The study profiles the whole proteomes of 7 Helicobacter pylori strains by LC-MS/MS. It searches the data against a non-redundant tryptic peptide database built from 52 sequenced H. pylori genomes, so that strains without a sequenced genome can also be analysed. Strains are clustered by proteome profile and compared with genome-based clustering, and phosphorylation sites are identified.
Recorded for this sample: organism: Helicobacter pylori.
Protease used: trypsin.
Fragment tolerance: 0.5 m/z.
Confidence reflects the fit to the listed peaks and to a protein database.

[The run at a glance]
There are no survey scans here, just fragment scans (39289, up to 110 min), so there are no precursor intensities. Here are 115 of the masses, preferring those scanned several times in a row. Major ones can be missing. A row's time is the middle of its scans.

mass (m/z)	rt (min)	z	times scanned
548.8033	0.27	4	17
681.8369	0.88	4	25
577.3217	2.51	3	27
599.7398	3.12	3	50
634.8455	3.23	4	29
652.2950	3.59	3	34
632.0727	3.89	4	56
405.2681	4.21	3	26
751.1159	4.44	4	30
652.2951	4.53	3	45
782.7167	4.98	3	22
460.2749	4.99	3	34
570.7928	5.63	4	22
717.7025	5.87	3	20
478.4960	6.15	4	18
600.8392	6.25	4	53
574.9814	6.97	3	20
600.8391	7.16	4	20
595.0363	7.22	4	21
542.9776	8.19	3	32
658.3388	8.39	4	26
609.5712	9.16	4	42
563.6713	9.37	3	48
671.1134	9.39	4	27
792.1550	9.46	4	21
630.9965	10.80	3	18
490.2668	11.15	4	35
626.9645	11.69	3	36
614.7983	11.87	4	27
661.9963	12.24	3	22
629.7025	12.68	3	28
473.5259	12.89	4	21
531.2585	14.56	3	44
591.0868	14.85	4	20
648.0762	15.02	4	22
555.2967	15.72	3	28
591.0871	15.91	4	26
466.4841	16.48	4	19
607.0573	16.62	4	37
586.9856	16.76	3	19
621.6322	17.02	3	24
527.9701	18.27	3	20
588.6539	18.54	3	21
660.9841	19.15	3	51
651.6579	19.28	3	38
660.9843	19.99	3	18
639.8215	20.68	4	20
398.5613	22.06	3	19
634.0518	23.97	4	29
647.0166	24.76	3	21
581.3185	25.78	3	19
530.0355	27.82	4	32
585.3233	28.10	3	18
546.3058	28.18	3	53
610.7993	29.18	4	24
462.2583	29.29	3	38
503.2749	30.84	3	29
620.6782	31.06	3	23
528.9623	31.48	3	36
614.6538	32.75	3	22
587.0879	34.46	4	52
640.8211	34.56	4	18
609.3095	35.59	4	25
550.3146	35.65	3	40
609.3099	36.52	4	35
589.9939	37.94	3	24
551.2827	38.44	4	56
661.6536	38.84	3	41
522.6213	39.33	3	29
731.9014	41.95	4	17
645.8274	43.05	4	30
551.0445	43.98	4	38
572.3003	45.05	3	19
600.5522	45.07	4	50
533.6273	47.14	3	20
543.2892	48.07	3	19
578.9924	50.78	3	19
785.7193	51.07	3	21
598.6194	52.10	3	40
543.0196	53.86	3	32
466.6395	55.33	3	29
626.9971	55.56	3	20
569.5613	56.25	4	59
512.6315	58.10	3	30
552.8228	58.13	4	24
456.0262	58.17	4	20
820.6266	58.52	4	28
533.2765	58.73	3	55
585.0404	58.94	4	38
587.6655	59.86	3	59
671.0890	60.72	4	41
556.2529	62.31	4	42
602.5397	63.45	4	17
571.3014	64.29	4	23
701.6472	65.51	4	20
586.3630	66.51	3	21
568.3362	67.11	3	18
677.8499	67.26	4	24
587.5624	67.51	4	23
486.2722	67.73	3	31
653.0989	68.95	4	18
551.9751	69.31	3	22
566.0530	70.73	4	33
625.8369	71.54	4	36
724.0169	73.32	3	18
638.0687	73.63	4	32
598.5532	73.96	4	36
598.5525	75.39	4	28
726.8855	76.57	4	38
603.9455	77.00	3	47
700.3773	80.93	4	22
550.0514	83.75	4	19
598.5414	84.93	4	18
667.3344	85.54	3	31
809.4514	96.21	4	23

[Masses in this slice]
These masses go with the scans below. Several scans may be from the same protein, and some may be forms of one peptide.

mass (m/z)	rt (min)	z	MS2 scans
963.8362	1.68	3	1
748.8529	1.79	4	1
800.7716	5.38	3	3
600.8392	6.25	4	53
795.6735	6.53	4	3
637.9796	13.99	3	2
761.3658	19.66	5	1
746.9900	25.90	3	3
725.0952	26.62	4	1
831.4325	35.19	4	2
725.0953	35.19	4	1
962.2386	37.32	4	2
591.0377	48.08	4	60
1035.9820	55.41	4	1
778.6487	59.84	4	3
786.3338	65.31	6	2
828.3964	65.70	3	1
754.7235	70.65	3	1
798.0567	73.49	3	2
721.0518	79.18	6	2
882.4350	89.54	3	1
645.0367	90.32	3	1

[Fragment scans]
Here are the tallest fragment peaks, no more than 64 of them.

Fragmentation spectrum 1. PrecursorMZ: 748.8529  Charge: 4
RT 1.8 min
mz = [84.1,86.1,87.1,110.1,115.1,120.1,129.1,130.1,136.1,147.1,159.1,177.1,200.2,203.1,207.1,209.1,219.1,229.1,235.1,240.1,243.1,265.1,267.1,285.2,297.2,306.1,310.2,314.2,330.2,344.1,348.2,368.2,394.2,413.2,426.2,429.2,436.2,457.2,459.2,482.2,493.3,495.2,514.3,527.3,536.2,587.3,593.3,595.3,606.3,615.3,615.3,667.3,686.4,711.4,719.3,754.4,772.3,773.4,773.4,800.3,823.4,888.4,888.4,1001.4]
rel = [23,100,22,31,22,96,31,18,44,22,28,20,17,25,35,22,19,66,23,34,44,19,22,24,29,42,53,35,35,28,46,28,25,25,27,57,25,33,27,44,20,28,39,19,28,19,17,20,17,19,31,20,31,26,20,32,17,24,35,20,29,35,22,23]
Peak labels: {"147.1": "y(1) +K", "310.2": "y(2) +Y", "457.2": "y(3) +F", "514.3": "y(4) +G", "615.3": "y(5) +T", "686.4": "y(6) +A", "773.4": "y(7) +S", "888.4": "y(8) +D", "1001.4": "y(9) +I", "115.1": "b(2) +GG", "229.1": "b(3) +N", "772.3": "b(8)", "129.1": "y(1)-H2O", "667.3": "b(7)-H2O", "754.4": "b(8)-H2O", "86.1": "immonium L/I", "120.1": "immonium F", "136.1": "immonium Y"}
Candidate: GGNIETLSVGNAAVMSFNNDIDSATGFYK, probability 70%; GGNIETLNVGNAAAMSFNNDIDSATGFYK picked at isotope +1, probability 15%
More than one sequence is compatible with the scan.
From: Vacuolating cytotoxin autotransporter (vacA, Q9ZHV0), if the peptide is right

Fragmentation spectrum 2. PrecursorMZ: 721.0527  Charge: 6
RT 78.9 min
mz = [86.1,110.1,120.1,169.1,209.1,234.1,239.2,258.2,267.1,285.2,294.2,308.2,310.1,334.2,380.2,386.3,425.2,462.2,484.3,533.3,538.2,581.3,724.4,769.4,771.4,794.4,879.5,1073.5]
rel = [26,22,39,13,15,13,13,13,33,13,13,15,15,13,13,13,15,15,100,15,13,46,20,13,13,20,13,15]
Peak labels: {"462.2": "b(4)", "533.3": "b(5) +A", "267.1": "b(5)++", "1073.5": "b(10)", "794.4": "b(14)++", "879.5": "b(16)++ +LG", "86.1": "immonium L/I", "110.1": "immonium H", "120.1": "immonium F"}
Candidate: KYGIALNQANWKSLLGIINGFSNTANYHFSQGNLVVGAIK, probability 60%
From: a variant or close relative of Toxin (F7218_05675, A0A7K1P1H8), if the peptide is right

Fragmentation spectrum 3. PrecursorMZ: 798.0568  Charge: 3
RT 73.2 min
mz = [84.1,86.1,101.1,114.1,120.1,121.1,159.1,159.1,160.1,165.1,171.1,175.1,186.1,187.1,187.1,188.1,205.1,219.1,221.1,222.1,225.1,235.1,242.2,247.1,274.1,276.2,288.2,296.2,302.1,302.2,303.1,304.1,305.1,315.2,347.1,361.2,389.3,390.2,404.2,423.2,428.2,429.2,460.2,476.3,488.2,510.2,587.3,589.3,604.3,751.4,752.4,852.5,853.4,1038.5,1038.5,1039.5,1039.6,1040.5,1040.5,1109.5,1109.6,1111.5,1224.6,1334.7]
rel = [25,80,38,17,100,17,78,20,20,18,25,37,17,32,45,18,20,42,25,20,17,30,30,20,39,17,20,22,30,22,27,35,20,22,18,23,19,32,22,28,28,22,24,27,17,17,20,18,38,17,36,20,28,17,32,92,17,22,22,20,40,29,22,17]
Peak labels: {"175.1": "y(1) +R", "288.2": "y(2) +L", "389.3": "y(3) +T", "476.3": "y(4) +S", "604.3": "y(5) +Q", "751.4": "y(6) +F", "852.5": "y(7) +T", "1038.5": "y(9) +GE", "1109.6": "y(10) +A", "187.1": "b(2) +SV", "302.1": "b(3) +D", "587.3": "y(5)-NH3", "853.4": "b(8)-H2O", "159.1": "a(2)", "274.1": "a(3)", "86.1": "immonium L/I", "120.1": "immonium F"}
Candidate: SVDMGFFSGIQLAGETFQSTLR picked at isotope +1, probability 65%; SVDMGFFSGIQ[Deamidated]LAGETFQSTLR, probability 20%
From: Adhesin (alpA, A0PAQ8)

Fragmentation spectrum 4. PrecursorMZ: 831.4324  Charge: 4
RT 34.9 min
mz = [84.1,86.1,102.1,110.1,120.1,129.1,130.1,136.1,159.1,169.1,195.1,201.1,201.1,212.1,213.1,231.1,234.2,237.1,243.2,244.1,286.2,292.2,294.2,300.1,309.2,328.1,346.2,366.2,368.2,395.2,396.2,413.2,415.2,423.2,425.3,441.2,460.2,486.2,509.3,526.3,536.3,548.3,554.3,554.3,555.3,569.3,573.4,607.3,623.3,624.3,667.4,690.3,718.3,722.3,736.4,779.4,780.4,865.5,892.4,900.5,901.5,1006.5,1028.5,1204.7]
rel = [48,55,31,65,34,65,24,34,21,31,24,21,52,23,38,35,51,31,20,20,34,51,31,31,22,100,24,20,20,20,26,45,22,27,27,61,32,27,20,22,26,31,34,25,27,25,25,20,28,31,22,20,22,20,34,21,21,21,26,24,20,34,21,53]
Peak labels: {"234.2": "y(2) +SK", "460.2": "y(4) +LI", "573.4": "y(5) +I", "900.5": "y(8) +PDD", "1028.5": "y(9) +K", "667.4": "y(12)++ +AAY", "892.4": "b(9)", "624.3": "b(13)++", "129.1": "y(1)-H2O", "86.1": "immonium L/I", "110.1": "immonium H", "136.1": "immonium Y"}
Candidate: LGVEAEVHGIIGATENMIGPAAYKPDDILISK picked at isotope +1, probability 30%; LGVEAEVHGIIGATEN[Deamidated]MIGPAAYKPDDILISK, probability 20%
The extra dalton could be deamidation or an isotope peak.
From: Cytosol aminopeptidase (pepA, O25294), if the peptide is right

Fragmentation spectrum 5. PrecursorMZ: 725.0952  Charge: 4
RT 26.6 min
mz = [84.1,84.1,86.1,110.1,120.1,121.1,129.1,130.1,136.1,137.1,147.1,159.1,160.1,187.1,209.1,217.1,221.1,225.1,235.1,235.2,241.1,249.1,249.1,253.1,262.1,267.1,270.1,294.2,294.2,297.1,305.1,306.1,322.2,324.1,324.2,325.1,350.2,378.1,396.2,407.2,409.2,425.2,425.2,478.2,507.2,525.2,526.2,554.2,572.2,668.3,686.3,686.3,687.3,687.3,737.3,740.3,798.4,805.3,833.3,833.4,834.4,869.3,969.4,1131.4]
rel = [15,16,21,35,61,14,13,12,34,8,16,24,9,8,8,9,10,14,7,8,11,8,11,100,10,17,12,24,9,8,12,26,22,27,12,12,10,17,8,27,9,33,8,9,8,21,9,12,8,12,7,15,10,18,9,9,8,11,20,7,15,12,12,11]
Peak labels: {"147.1": "y(1) +K", "294.2": "y(2) +F", "737.3": "y(12)++", "253.1": "b(2) +DH", "324.1": "b(3) +A", "425.2": "b(4) +T", "572.2": "b(5) +F", "686.3": "b(6) +N", "833.3": "b(7) +F", "1131.4": "b(18)++", "129.1": "y(1)-H2O", "235.2": "b(2)-H2O", "306.1": "b(3)-H2O", "554.2": "b(5)-H2O", "668.3": "b(6)-H2O", "225.1": "a(2)", "407.2": "y(3) or b(4)-H2O", "805.3": "b(13)++ or a(7)", "86.1": "immonium L/I", "110.1": "immonium H", "120.1": "immonium F", "136.1": "immonium Y", "159.1": "immonium W"}
Candidate: DHATFNFLQWYVSEQHEEEVLFK picked at isotope +1, probability 85%
From: Bacterial non-heme ferritin (ftnA, P52093)

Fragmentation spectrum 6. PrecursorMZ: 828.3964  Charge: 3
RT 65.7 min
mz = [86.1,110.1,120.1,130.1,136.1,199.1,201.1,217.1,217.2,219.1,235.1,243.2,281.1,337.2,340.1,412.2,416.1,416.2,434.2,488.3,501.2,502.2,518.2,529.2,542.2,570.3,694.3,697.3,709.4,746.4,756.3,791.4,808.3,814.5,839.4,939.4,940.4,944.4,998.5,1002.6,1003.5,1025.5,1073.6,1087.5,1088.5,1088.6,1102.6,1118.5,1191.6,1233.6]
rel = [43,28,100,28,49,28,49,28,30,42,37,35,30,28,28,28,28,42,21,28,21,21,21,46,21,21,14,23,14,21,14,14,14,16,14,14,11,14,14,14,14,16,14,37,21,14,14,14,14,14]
Peak labels: {"488.3": "y(4)", "746.4": "y(6) +Q[Deamidated]E", "502.2": "y(9)++ +GSI", "1102.6": "y(10) +V", "1233.6": "y(11) +M", "808.3": "y(14)++ +AFY", "416.2": "b(3) +YDH", "529.2": "b(4) +I", "1087.5": "b(9)", "998.5": "b(17)++", "130.1": "y(1)-NH3", "501.2": "a(4)", "86.1": "immonium L/I", "110.1": "immonium H", "120.1": "immonium F", "136.1": "immonium Y", "1088.5": "b(9) isotope"}
Candidate: YDHIPENAFYMVGSIQ[Deamidated]EVLEK, probability 95%
From: ATP synthase subunit beta (atpD, Q9ZK81)

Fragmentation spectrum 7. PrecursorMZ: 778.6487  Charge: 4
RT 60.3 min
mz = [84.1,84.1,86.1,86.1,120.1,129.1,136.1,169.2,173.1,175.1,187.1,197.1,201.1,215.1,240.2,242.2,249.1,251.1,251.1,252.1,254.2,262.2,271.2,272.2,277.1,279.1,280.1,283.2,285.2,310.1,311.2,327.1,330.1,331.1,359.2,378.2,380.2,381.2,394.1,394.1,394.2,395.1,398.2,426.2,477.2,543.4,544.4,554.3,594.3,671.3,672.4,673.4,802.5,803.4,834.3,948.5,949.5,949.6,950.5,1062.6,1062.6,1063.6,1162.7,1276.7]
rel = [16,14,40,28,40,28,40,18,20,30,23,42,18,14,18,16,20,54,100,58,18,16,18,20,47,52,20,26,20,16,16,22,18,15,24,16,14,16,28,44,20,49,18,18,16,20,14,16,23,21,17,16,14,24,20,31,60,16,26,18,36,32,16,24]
Peak labels: no assignments
Candidate: not identified

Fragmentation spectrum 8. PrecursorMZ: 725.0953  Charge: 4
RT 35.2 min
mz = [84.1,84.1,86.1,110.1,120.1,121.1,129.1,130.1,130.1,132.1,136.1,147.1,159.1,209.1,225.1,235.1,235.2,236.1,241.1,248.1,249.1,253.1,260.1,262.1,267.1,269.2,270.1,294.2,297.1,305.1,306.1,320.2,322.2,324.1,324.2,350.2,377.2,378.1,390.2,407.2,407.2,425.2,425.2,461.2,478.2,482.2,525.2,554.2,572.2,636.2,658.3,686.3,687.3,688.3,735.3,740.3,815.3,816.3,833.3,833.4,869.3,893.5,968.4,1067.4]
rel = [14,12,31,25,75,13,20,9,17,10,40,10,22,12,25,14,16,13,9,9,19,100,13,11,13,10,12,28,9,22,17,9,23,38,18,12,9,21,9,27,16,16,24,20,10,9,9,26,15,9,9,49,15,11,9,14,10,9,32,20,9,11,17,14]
Peak labels: {"147.1": "y(1) +K", "294.2": "y(2) +F", "893.5": "y(7)", "253.1": "b(2) +DH", "324.1": "b(3) +A", "425.2": "b(4) +T", "572.2": "b(5) +F", "686.3": "b(6) +N", "833.3": "b(7) +F", "1067.4": "b(17)++", "129.1": "y(1)-H2O", "235.1": "b(2)-H2O", "554.2": "b(5)-H2O", "815.3": "b(7)-H2O", "225.1": "a(2)", "658.3": "a(6)", "407.2": "b(4)-H2O or y(3)", "86.1": "immonium L/I", "110.1": "immonium H", "120.1": "immonium F", "136.1": "immonium Y", "159.1": "immonium W", "687.3": "b(6) isotope"}
Candidate: DHATFNFLQWYVSEQHEEEVLFK picked at isotope +1, probability 55%; DHATFNFLQWYVSEQ[Deamidated]HEEEVLFK, probability 25%; DHATFNFLQ[Deamidated]WYVSEQHEEEVLFK, probability 5%
From: Bacterial non-heme ferritin (ftnA, P52093)

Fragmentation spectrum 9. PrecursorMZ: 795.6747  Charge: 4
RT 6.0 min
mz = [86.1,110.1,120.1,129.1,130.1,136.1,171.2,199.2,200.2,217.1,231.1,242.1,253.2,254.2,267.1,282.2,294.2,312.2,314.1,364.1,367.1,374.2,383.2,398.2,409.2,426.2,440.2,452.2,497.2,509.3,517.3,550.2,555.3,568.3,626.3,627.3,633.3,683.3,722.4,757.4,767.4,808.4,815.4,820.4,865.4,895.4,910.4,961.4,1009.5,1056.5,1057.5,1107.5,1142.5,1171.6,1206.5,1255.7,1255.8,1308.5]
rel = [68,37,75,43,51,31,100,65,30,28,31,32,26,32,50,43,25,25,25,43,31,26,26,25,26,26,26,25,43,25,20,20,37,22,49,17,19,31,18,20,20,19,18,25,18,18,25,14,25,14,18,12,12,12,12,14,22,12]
Peak labels: {"171.2": "b(2) +VA", "383.2": "b(8)++", "497.2": "b(11)++ +AAS", "815.4": "b(16)++", "1057.5": "b(21)++", "129.1": "y(1)-H2O", "242.1": "y(2)-H2O", "452.2": "y(4)-H2O", "254.2": "b(3)-H2O", "367.1": "b(4)-H2O", "86.1": "immonium L/I", "110.1": "immonium H", "120.1": "immonium F", "136.1": "immonium Y"}
Candidate: VATLNAGHAASM[Oxidation]IFNNLVDSATGFYQPLIK, probability 80%
From: Vacuolating cytotoxin (vacA, A0A0K2QU66), if the peptide is right

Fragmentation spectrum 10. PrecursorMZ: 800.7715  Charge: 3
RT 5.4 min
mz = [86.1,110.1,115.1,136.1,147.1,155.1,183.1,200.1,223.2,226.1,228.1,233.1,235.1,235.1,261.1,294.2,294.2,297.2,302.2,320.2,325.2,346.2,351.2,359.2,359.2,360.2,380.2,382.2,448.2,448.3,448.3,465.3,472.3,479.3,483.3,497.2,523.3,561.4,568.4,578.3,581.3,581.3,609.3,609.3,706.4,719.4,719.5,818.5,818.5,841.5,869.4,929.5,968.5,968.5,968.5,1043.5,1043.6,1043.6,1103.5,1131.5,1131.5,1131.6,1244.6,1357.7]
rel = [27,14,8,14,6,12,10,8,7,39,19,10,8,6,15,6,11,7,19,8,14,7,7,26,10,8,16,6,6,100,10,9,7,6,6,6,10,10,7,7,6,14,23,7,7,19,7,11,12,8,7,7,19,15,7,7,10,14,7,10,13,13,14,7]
Peak labels: no assignments
Candidate: unknown

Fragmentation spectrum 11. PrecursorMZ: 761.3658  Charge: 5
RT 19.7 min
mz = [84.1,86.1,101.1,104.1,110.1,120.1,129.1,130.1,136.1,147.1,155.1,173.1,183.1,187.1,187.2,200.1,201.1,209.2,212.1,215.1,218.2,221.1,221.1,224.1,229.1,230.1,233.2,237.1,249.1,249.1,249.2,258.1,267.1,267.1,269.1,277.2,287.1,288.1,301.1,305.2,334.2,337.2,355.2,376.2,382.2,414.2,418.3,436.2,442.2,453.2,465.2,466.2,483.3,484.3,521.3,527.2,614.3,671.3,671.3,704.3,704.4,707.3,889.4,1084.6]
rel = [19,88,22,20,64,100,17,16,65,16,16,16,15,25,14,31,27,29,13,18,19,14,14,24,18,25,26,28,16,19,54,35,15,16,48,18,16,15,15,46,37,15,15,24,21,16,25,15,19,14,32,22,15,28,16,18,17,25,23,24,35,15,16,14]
Peak labels: {"147.1": "y(1) +K", "218.2": "y(2) +A", "305.2": "y(3) +S", "418.3": "y(4) +L", "267.1": "y(5)++ +D", "704.4": "y(7) +GN", "889.4": "y(9) +NA", "200.1": "b(2) +QA", "287.1": "b(3) +S", "129.1": "y(1)-H2O", "183.1": "b(2)-NH3", "269.1": "b(3)-H2O", "382.2": "b(4)-H2O", "483.3": "b(5)-H2O", "484.3": "b(5)-NH3", "614.3": "b(6)-H2O", "671.3": "b(7)-H2O", "1084.6": "b(12)-H2O", "101.1": "a(1)", "86.1": "immonium L/I", "104.1": "immonium M", "110.1": "immonium H", "120.1": "immonium F"}
Candidate: QASITMGPSGN[Deamidated]GGAAGAFLDAALAQHVFNSANAGNDLSAK, probability 40%; QASITMGPSGNGGAAGAFLDAALAQHVFNSANAGNDLSAK picked at isotope +1, probability 35%; QASITMGPSGNGGAAGAFLDAALAQHVFN[Deamidated]SANAGNDLSAK, probability 5%; QASITMGPSGNGGAAGAFLDAALAQ[Deamidated]HVFNSANAGNDLSAK, probability 5%
From: Adhesin (alpB, A0PAR3)

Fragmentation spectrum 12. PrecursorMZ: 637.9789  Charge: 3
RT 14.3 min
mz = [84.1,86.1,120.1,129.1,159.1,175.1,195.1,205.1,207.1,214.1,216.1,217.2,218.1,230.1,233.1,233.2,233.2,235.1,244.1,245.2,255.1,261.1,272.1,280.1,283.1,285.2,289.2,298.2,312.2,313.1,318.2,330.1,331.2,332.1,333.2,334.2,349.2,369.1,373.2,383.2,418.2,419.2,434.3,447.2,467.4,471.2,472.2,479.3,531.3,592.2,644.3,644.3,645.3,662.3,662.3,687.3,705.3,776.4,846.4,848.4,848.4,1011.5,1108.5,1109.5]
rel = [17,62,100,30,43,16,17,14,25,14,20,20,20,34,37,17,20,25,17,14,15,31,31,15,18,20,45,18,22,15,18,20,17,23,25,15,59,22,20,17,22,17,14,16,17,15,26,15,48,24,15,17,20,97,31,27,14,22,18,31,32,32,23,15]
Peak labels: {"175.1": "y(1) +R", "289.2": "y(2) +N", "418.2": "y(3) +Q[Deamidated]", "531.3": "y(4) +L", "662.3": "y(5) +M", "848.4": "y(6) +W", "1011.5": "y(7) +Y", "1108.5": "y(8) +P", "349.2": "b(3) +NSF", "705.3": "b(6) +LQD", "272.1": "y(2)-NH3", "644.3": "y(5)-H2O", "645.3": "y(5)-NH3", "687.3": "b(6)-H2O", "434.3": "a(4)", "86.1": "immonium L/I", "120.1": "immonium F", "159.1": "immonium W", "1109.5": "y(8) isotope"}
Candidate: NSFLQDVPYWMLQ[Deamidated]NR, probability 95%
From: Tumor necrosis factor alpha-inducing protein (C2842_03105, A0A2J9KJH0)

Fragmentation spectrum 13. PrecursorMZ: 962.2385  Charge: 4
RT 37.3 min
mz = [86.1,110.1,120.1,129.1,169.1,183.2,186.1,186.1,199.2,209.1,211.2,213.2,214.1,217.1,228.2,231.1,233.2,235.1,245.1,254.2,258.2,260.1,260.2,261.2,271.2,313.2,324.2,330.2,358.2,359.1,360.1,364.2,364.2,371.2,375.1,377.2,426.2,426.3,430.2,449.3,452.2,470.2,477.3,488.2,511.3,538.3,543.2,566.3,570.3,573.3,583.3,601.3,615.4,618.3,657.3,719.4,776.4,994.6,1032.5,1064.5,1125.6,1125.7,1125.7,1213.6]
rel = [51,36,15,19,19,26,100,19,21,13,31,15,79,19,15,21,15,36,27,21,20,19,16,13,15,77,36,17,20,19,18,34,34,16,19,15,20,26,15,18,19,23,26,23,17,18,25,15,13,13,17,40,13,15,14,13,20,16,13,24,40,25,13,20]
Peak labels: {"375.1": "y(4)", "488.2": "y(5) +L", "994.6": "y(9)", "1064.5": "y(18)++", "1032.5": "y(26)+++", "364.2": "b(3) +FES", "511.3": "b(4) +F", "129.1": "y(1)-H2O", "186.1": "y(2)-H2O", "358.2": "y(4)-NH3", "470.2": "y(5)-H2O", "86.1": "immonium L/I", "110.1": "immonium H", "120.1": "immonium F"}
Candidate: FESFLKNHHLHLESFHPYLEKAFFEMVLNGGK, probability 85%

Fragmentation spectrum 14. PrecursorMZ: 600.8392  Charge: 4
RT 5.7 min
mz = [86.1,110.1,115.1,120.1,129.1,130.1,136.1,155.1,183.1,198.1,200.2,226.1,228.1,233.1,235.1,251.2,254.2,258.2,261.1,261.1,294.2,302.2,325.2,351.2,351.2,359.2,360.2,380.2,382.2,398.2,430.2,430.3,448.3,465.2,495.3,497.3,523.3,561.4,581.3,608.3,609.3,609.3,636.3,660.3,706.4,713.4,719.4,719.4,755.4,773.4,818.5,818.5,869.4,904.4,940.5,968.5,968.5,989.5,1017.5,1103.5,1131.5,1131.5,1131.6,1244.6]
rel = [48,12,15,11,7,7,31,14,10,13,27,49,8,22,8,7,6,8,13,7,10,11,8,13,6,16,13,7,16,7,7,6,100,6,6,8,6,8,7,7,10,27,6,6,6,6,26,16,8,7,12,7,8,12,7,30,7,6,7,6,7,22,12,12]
Peak labels: {"359.2": "y(3) +IVK", "294.2": "y(5)++ +DL", "351.2": "y(6)++ +I", "136.1": "b(3)++ +NGV", "129.1": "y(1)-H2O", "968.5": "y(9)-H2O", "155.1": "b(2)-NH3", "254.2": "b(3)-NH3", "86.1": "immonium L/I"}
Candidate: NGVLAEVVESSDLVQSAIDLIVK picked at isotope +2, probability 55%
From: Aminopeptidase HP_1037 (HP_1037, O25681), if the peptide is right

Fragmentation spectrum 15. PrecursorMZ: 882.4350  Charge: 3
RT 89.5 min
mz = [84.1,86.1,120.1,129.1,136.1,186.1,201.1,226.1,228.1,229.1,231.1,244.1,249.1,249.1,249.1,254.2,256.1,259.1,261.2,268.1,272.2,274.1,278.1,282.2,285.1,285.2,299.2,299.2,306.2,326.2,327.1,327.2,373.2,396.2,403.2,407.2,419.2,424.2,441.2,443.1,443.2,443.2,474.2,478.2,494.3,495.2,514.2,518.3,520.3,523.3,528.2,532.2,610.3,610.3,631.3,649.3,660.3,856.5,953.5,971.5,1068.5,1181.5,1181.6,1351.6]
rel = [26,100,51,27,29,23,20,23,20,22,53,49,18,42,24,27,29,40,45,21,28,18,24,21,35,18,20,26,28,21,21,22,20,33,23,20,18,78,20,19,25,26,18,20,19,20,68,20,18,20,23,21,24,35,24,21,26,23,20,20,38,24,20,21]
Peak labels: {"261.2": "y(2) +NK", "424.2": "y(3) +Y", "523.3": "y(4) +V", "610.3": "y(5) +S", "953.5": "y(8) +QSQ", "1068.5": "y(9) +D", "1181.5": "y(10) +I", "649.3": "b(6)", "129.1": "y(1)-H2O", "244.1": "y(2)-NH3", "407.2": "y(3)-NH3", "259.1": "b(2)-H2O", "532.2": "b(5)-H2O", "631.3": "b(6)-H2O", "249.1": "a(2)", "1351.6": "b(13) or y(12)", "86.1": "immonium L/I", "120.1": "immonium F", "136.1": "immonium Y"}
Candidate: EFN[Deamidated]SAVFTGLVQGIIDQSQSVYNK, probability 30%; EFNSAVFTGLVQGIIDQSQSVYNK picked at isotope +1, probability 15%; EFNSAVFTGLVQ[Deamidated]GIIDQSQSVYNK, probability 5%
From: Adhesin (alpA, A0PAQ8), if the peptide is right

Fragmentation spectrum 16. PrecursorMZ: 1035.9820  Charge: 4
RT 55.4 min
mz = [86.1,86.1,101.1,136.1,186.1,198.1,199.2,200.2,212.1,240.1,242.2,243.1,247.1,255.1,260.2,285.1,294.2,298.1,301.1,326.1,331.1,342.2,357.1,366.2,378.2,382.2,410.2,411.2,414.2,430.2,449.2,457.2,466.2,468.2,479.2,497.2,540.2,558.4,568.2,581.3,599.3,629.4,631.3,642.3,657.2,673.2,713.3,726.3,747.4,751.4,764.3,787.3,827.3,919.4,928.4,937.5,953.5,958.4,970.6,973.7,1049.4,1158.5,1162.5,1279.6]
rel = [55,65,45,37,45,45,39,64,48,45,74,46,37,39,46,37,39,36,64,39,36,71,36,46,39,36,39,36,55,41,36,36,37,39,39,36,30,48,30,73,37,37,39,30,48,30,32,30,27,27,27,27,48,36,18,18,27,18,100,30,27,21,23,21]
Peak labels: {"260.2": "y(2) +IK", "713.3": "y(6)", "827.3": "y(7) +N", "958.4": "y(8) +M", "198.1": "b(4)++", "558.4": "b(5) +Y", "673.2": "b(6) +D", "787.3": "b(7) +N", "747.4": "b(18)+++", "242.2": "y(2)-H2O", "1279.6": "y(11)-NH3", "540.2": "b(5)-H2O or b(9)++", "86.1": "immonium L/I", "136.1": "immonium Y"}
Candidate: ISGHYDNYKENMYFTM[Oxidation]IDEQEYGIKPMNC[Carbamidomethyl]VGHIK, probability 50%; ISGHYDNYKENM[Oxidation]YFTMIDEQEYGIKPMNC[Carbamidomethyl]VGHIK, probability 35%
These differ only in where the modification sits.
From: a variant or close relative of Threonine--tRNA ligase (thrS, P56071)

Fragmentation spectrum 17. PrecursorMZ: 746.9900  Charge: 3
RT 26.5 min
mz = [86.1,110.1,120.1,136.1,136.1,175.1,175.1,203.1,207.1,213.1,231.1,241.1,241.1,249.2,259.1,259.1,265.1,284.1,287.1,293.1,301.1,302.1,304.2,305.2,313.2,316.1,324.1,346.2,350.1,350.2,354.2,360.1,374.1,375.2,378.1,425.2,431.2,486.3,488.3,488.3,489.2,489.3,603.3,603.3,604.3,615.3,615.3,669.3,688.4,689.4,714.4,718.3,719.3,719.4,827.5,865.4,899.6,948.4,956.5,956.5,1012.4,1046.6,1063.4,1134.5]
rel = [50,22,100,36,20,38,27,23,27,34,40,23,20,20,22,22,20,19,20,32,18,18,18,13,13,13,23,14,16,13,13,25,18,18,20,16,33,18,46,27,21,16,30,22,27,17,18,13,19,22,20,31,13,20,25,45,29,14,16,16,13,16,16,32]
Peak labels: {"175.1": "y(1) +R", "304.2": "y(2) +E", "375.2": "y(3) +A", "488.3": "y(4) +L", "603.3": "y(5) +D", "718.3": "y(6) +D", "865.4": "y(7) +F", "1012.4": "y(8) +M[Oxidation]", "302.1": "b(3) +ATE", "431.2": "b(4) +E", "287.1": "y(2)-NH3", "284.1": "b(3)-H2O", "86.1": "immonium L/I", "120.1": "immonium F", "136.1": "immonium Y", "719.3": "y(6) isotope"}
Candidate: ATEEIYEGFADM[Oxidation]FDDLAER picked at isotope +1, probability 90%
From: a variant or close relative of DNA protection during starvation protein (dps, P43313)

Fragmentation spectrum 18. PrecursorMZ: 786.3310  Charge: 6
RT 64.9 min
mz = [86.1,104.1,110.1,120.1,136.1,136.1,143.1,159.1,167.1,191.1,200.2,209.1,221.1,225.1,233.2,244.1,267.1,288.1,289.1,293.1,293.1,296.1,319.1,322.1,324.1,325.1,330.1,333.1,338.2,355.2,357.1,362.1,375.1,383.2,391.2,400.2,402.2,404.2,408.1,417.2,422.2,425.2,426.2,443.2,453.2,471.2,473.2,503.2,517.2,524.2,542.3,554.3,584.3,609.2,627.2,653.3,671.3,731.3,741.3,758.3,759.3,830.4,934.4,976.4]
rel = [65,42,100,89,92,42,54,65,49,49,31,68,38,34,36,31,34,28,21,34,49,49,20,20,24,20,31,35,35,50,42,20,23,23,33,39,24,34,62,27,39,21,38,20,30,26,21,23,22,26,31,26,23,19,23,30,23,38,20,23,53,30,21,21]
Peak labels: {"627.2": "y(5)", "517.2": "b(8)++", "609.2": "y(5)-H2O", "503.2": "b(4)-H2O", "86.1": "immonium L/I", "110.1": "immonium H", "120.1": "immonium F", "136.1": "immonium Y"}
Candidate: C[Carbamidomethyl]VFNQNIRQDIKNYYSQQC[Carbamidomethyl]C[Carbamidomethyl]TM[Oxidation]C[Carbamidomethyl]GASGNSENTQIEVDHK, probability 60%
From: IceA (iceA, Q9ZJ15), if the peptide is right

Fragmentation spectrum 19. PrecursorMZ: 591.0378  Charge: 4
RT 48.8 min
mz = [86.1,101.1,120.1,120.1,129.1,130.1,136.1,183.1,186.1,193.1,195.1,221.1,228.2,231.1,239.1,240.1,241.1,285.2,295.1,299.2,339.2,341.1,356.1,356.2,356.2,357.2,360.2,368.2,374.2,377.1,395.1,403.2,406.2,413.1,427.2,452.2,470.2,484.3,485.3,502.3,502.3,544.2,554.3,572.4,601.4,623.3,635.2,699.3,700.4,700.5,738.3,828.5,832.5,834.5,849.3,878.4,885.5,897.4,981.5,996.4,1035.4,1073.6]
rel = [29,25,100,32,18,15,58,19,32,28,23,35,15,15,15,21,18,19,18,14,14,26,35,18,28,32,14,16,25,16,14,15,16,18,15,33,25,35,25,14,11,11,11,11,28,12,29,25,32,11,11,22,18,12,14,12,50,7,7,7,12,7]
Peak labels: {"832.5": "y(7)", "374.2": "b(3) +EPF", "470.2": "b(8)++", "996.4": "b(9) +G", "129.1": "y(1)-H2O", "878.4": "b(15)-H2O++", "356.1": "b(6)++ or b(3)-H2O", "413.1": "y(10)+++ or b(7)++", "86.1": "immonium L/I", "120.1": "immonium F"}
Candidate: EPFSHLLDGEQEM[Oxidation]MLKEAIK, probability 40%; EPFSHLLDGEQEMM[Oxidation]LKEAIK, probability 5%
These differ only in where the modification sits.
From: DEAD/DEAH box helicase (BIZ48_02015, A0A1Q9JAF9), if the peptide is right

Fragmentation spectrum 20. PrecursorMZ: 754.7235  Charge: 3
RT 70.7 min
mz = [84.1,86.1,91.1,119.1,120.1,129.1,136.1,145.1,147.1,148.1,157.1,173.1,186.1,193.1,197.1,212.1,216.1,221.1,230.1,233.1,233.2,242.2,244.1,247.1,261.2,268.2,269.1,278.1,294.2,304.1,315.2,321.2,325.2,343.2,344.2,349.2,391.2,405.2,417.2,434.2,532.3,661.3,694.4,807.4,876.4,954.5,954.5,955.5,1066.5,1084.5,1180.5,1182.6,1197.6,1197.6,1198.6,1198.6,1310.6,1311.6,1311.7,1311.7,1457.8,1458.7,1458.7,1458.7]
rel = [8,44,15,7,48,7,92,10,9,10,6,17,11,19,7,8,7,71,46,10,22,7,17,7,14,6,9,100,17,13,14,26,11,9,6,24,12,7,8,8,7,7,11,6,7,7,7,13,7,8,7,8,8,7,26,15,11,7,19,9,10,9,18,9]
Peak labels: {"147.1": "y(1) +K", "294.2": "y(2) +F", "148.1": "y(2)++", "212.1": "y(3)++ +E", "694.4": "y(5) +RD", "807.4": "y(6) +I", "954.5": "y(7) +F", "1198.6": "y(9) +N[Deamidated]E", "1311.7": "y(10) +L", "1458.7": "y(11) +F", "221.1": "b(2) +YG", "278.1": "b(3) +G", "349.2": "b(4) +A", "129.1": "y(1)-H2O", "405.2": "y(3)-H2O", "1066.5": "y(8)-NH3", "1180.5": "y(9)-H2O", "193.1": "a(2)", "321.2": "a(4)", "434.2": "a(5)", "86.1": "immonium L/I", "120.1": "immonium F", "136.1": "immonium Y"}
Candidate: YGGAITAGLFLN[Deamidated]EFIRDEFK, probability 45%; YGGAITAGLFLNEFIRDEFK picked at isotope +1, probability 25%
The extra dalton could be deamidation or an isotope peak.
From: Cytosol aminopeptidase (pepA, O25294), if the peptide is right

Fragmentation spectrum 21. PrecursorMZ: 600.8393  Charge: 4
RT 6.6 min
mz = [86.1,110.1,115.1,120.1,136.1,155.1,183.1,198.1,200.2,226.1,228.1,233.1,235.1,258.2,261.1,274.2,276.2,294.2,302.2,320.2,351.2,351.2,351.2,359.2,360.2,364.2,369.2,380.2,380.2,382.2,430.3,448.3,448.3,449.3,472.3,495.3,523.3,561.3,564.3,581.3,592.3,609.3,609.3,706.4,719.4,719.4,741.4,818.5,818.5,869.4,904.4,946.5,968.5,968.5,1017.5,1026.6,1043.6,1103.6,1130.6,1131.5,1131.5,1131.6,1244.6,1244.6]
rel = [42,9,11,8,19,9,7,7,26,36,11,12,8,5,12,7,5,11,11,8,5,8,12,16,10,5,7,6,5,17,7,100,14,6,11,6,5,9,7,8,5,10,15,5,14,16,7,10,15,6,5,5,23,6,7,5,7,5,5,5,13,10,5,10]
Peak labels: {"359.2": "y(3) +IVK", "472.3": "y(4) +L", "294.2": "y(5)++ +D", "136.1": "b(3)++ +NGV", "968.5": "y(9)-H2O", "155.1": "b(2)-NH3", "228.1": "y(2)-H2O or b(5)++", "86.1": "immonium L/I"}
Candidate: NGVLAEVVESSDLVQSAIDLIVK picked at isotope +2, probability 50%
From: Aminopeptidase HP_1037 (HP_1037, O25681), if the peptide is right

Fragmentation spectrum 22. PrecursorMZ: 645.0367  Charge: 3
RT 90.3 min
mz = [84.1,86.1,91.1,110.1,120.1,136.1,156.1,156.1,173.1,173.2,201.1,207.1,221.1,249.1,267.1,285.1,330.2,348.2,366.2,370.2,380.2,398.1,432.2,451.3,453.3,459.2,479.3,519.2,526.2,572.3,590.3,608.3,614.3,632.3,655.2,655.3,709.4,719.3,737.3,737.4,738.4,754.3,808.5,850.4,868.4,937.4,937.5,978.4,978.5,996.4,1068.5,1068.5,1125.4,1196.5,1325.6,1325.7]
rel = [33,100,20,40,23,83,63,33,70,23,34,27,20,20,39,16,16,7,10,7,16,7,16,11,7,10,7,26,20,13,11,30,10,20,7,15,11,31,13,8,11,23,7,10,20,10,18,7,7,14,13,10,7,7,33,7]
Peak labels: {"459.2": "y(4)", "709.4": "y(6) +IH", "808.5": "y(7) +V", "937.5": "y(8) +E", "996.4": "b(10)", "1125.4": "b(11) +E", "201.1": "y(2)-NH3", "978.5": "b(10)-H2O", "86.1": "immonium L/I", "110.1": "immonium H"}
Candidate: GIIAVNILDSEVIHIQAK, probability 90%
From: a variant or close relative of Urease accessory protein UreE (ureE, Q9S0Q3)

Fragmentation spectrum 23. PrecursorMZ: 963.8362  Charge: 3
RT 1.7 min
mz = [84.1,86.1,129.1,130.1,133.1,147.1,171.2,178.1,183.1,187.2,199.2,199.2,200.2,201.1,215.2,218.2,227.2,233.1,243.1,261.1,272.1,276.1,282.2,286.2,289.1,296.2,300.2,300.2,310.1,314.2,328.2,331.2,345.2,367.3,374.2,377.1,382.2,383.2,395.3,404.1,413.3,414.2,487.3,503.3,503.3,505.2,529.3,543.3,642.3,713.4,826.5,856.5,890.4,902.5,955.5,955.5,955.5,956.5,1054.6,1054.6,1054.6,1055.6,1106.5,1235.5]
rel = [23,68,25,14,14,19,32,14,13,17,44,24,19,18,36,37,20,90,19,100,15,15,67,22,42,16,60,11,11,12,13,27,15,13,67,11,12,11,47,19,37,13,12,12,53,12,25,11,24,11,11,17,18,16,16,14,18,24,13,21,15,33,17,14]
Peak labels: {"147.1": "y(1) +K", "218.2": "y(2) +A", "331.2": "y(3) +I", "503.3": "y(5) +GD", "890.4": "y(8) +C[Carbamidomethyl]QV", "1106.5": "y(10) +TD", "1235.5": "y(11) +E", "199.2": "b(2) +VV", "300.2": "b(3) +T", "413.3": "b(4) +L", "826.5": "b(8)", "955.5": "b(9) +E", "1054.6": "b(10) +V", "129.1": "y(1)-H2O", "314.2": "y(3)-NH3", "713.4": "y(7)-NH3", "282.2": "b(3)-H2O", "395.3": "b(4)-H2O", "171.2": "a(2)", "272.1": "a(3)", "86.1": "immonium L/I", "414.2": "b(4) isotope"}
Candidate: VVTLIGKDEVPYLILETDC[Carbamidomethyl]QVGDIAK picked at isotope +1, probability 85%
From: Uncharacterized protein (HG562_05715, A0AAE7TRD6)

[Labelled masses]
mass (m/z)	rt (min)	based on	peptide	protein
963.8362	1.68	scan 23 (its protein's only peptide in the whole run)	VVTLIGKDEVPYLILETDC[Carbamidomethyl]QVGDIAK picked at isotope +1	Uncharacterized protein (A0AAE7TRD6) (rests on one peptide)
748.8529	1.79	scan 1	GGNIETLSVGNAAVMSFNNDIDSATGFYK (uncertain)	vacA, if the peptide is right
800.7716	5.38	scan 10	unlabelled	-
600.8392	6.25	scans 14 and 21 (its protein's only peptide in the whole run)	NGVLAEVVESSDLVQSAIDLIVK picked at isotope +2 (uncertain)	HP_1037, if the peptide is right (rests on one peptide)
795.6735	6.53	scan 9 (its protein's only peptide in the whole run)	VATLNAGHAASM[Oxidation]IFNNLVDSATGFYQPLIK (uncertain)	vacA, if the peptide is right (rests on one peptide)
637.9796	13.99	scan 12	NSFLQDVPYWMLQ[Deamidated]NR	Tumor necrosis factor alpha-inducing protein (A0A2J9KJH0)
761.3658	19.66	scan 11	QASITMGPSGN[Deamidated]GGAAGAFLDAALAQHVFNSANAGNDLSAK (modification uncertain)	alpB
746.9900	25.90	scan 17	ATEEIYEGFADM[Oxidation]FDDLAER picked at isotope +1	a variant or close relative of dps
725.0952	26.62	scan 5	DHATFNFLQWYVSEQHEEEVLFK picked at isotope +1	ftnA
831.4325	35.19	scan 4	LGVEAEVHGIIGATENMIGPAAYKPDDILISK picked at isotope +1 (only a guess)	pepA, if the peptide is right
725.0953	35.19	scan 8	DHATFNFLQWYVSEQHEEEVLFK picked at isotope +1 (modification uncertain)	ftnA
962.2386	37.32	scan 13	FESFLKNHHLHLESFHPYLEKAFFEMVLNGGK	-
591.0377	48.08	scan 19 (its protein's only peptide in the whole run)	EPFSHLLDGEQEM[Oxidation]MLKEAIK (only a guess)	DEAD/DEAH box helicase (A0A1Q9JAF9), if the peptide is right (rests on one peptide)
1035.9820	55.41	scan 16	ISGHYDNYKENMYFTM[Oxidation]IDEQEYGIKPMNC[Carbamidomethyl]VGHIK (site uncertain)	a variant or close relative of thrS
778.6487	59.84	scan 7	unlabelled	-
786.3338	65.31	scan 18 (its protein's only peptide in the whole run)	C[Carbamidomethyl]VFNQNIRQDIKNYYSQQC[Carbamidomethyl]C[Carbamidomethyl]TM[Oxidation]C[Carbamidomethyl]GASGNSENTQIEVDHK (uncertain)	iceA, if the peptide is right (rests on one peptide)
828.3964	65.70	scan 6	YDHIPENAFYMVGSIQ[Deamidated]EVLEK	atpD
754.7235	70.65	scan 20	YGGAITAGLFLN[Deamidated]EFIRDEFK (only a guess)	pepA, if the peptide is right
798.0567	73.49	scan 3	SVDMGFFSGIQLAGETFQSTLR picked at isotope +1 (modification uncertain)	alpA
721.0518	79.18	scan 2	KYGIALNQANWKSLLGIINGFSNTANYHFSQGNLVVGAIK (uncertain)	a variant or close relative of Toxin (A0A7K1P1H8), if the peptide is right
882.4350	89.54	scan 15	EFN[Deamidated]SAVFTGLVQGIIDQSQSVYNK (only a guess)	alpA, if the peptide is right
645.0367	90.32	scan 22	GIIAVNILDSEVIHIQAK	a variant or close relative of ureE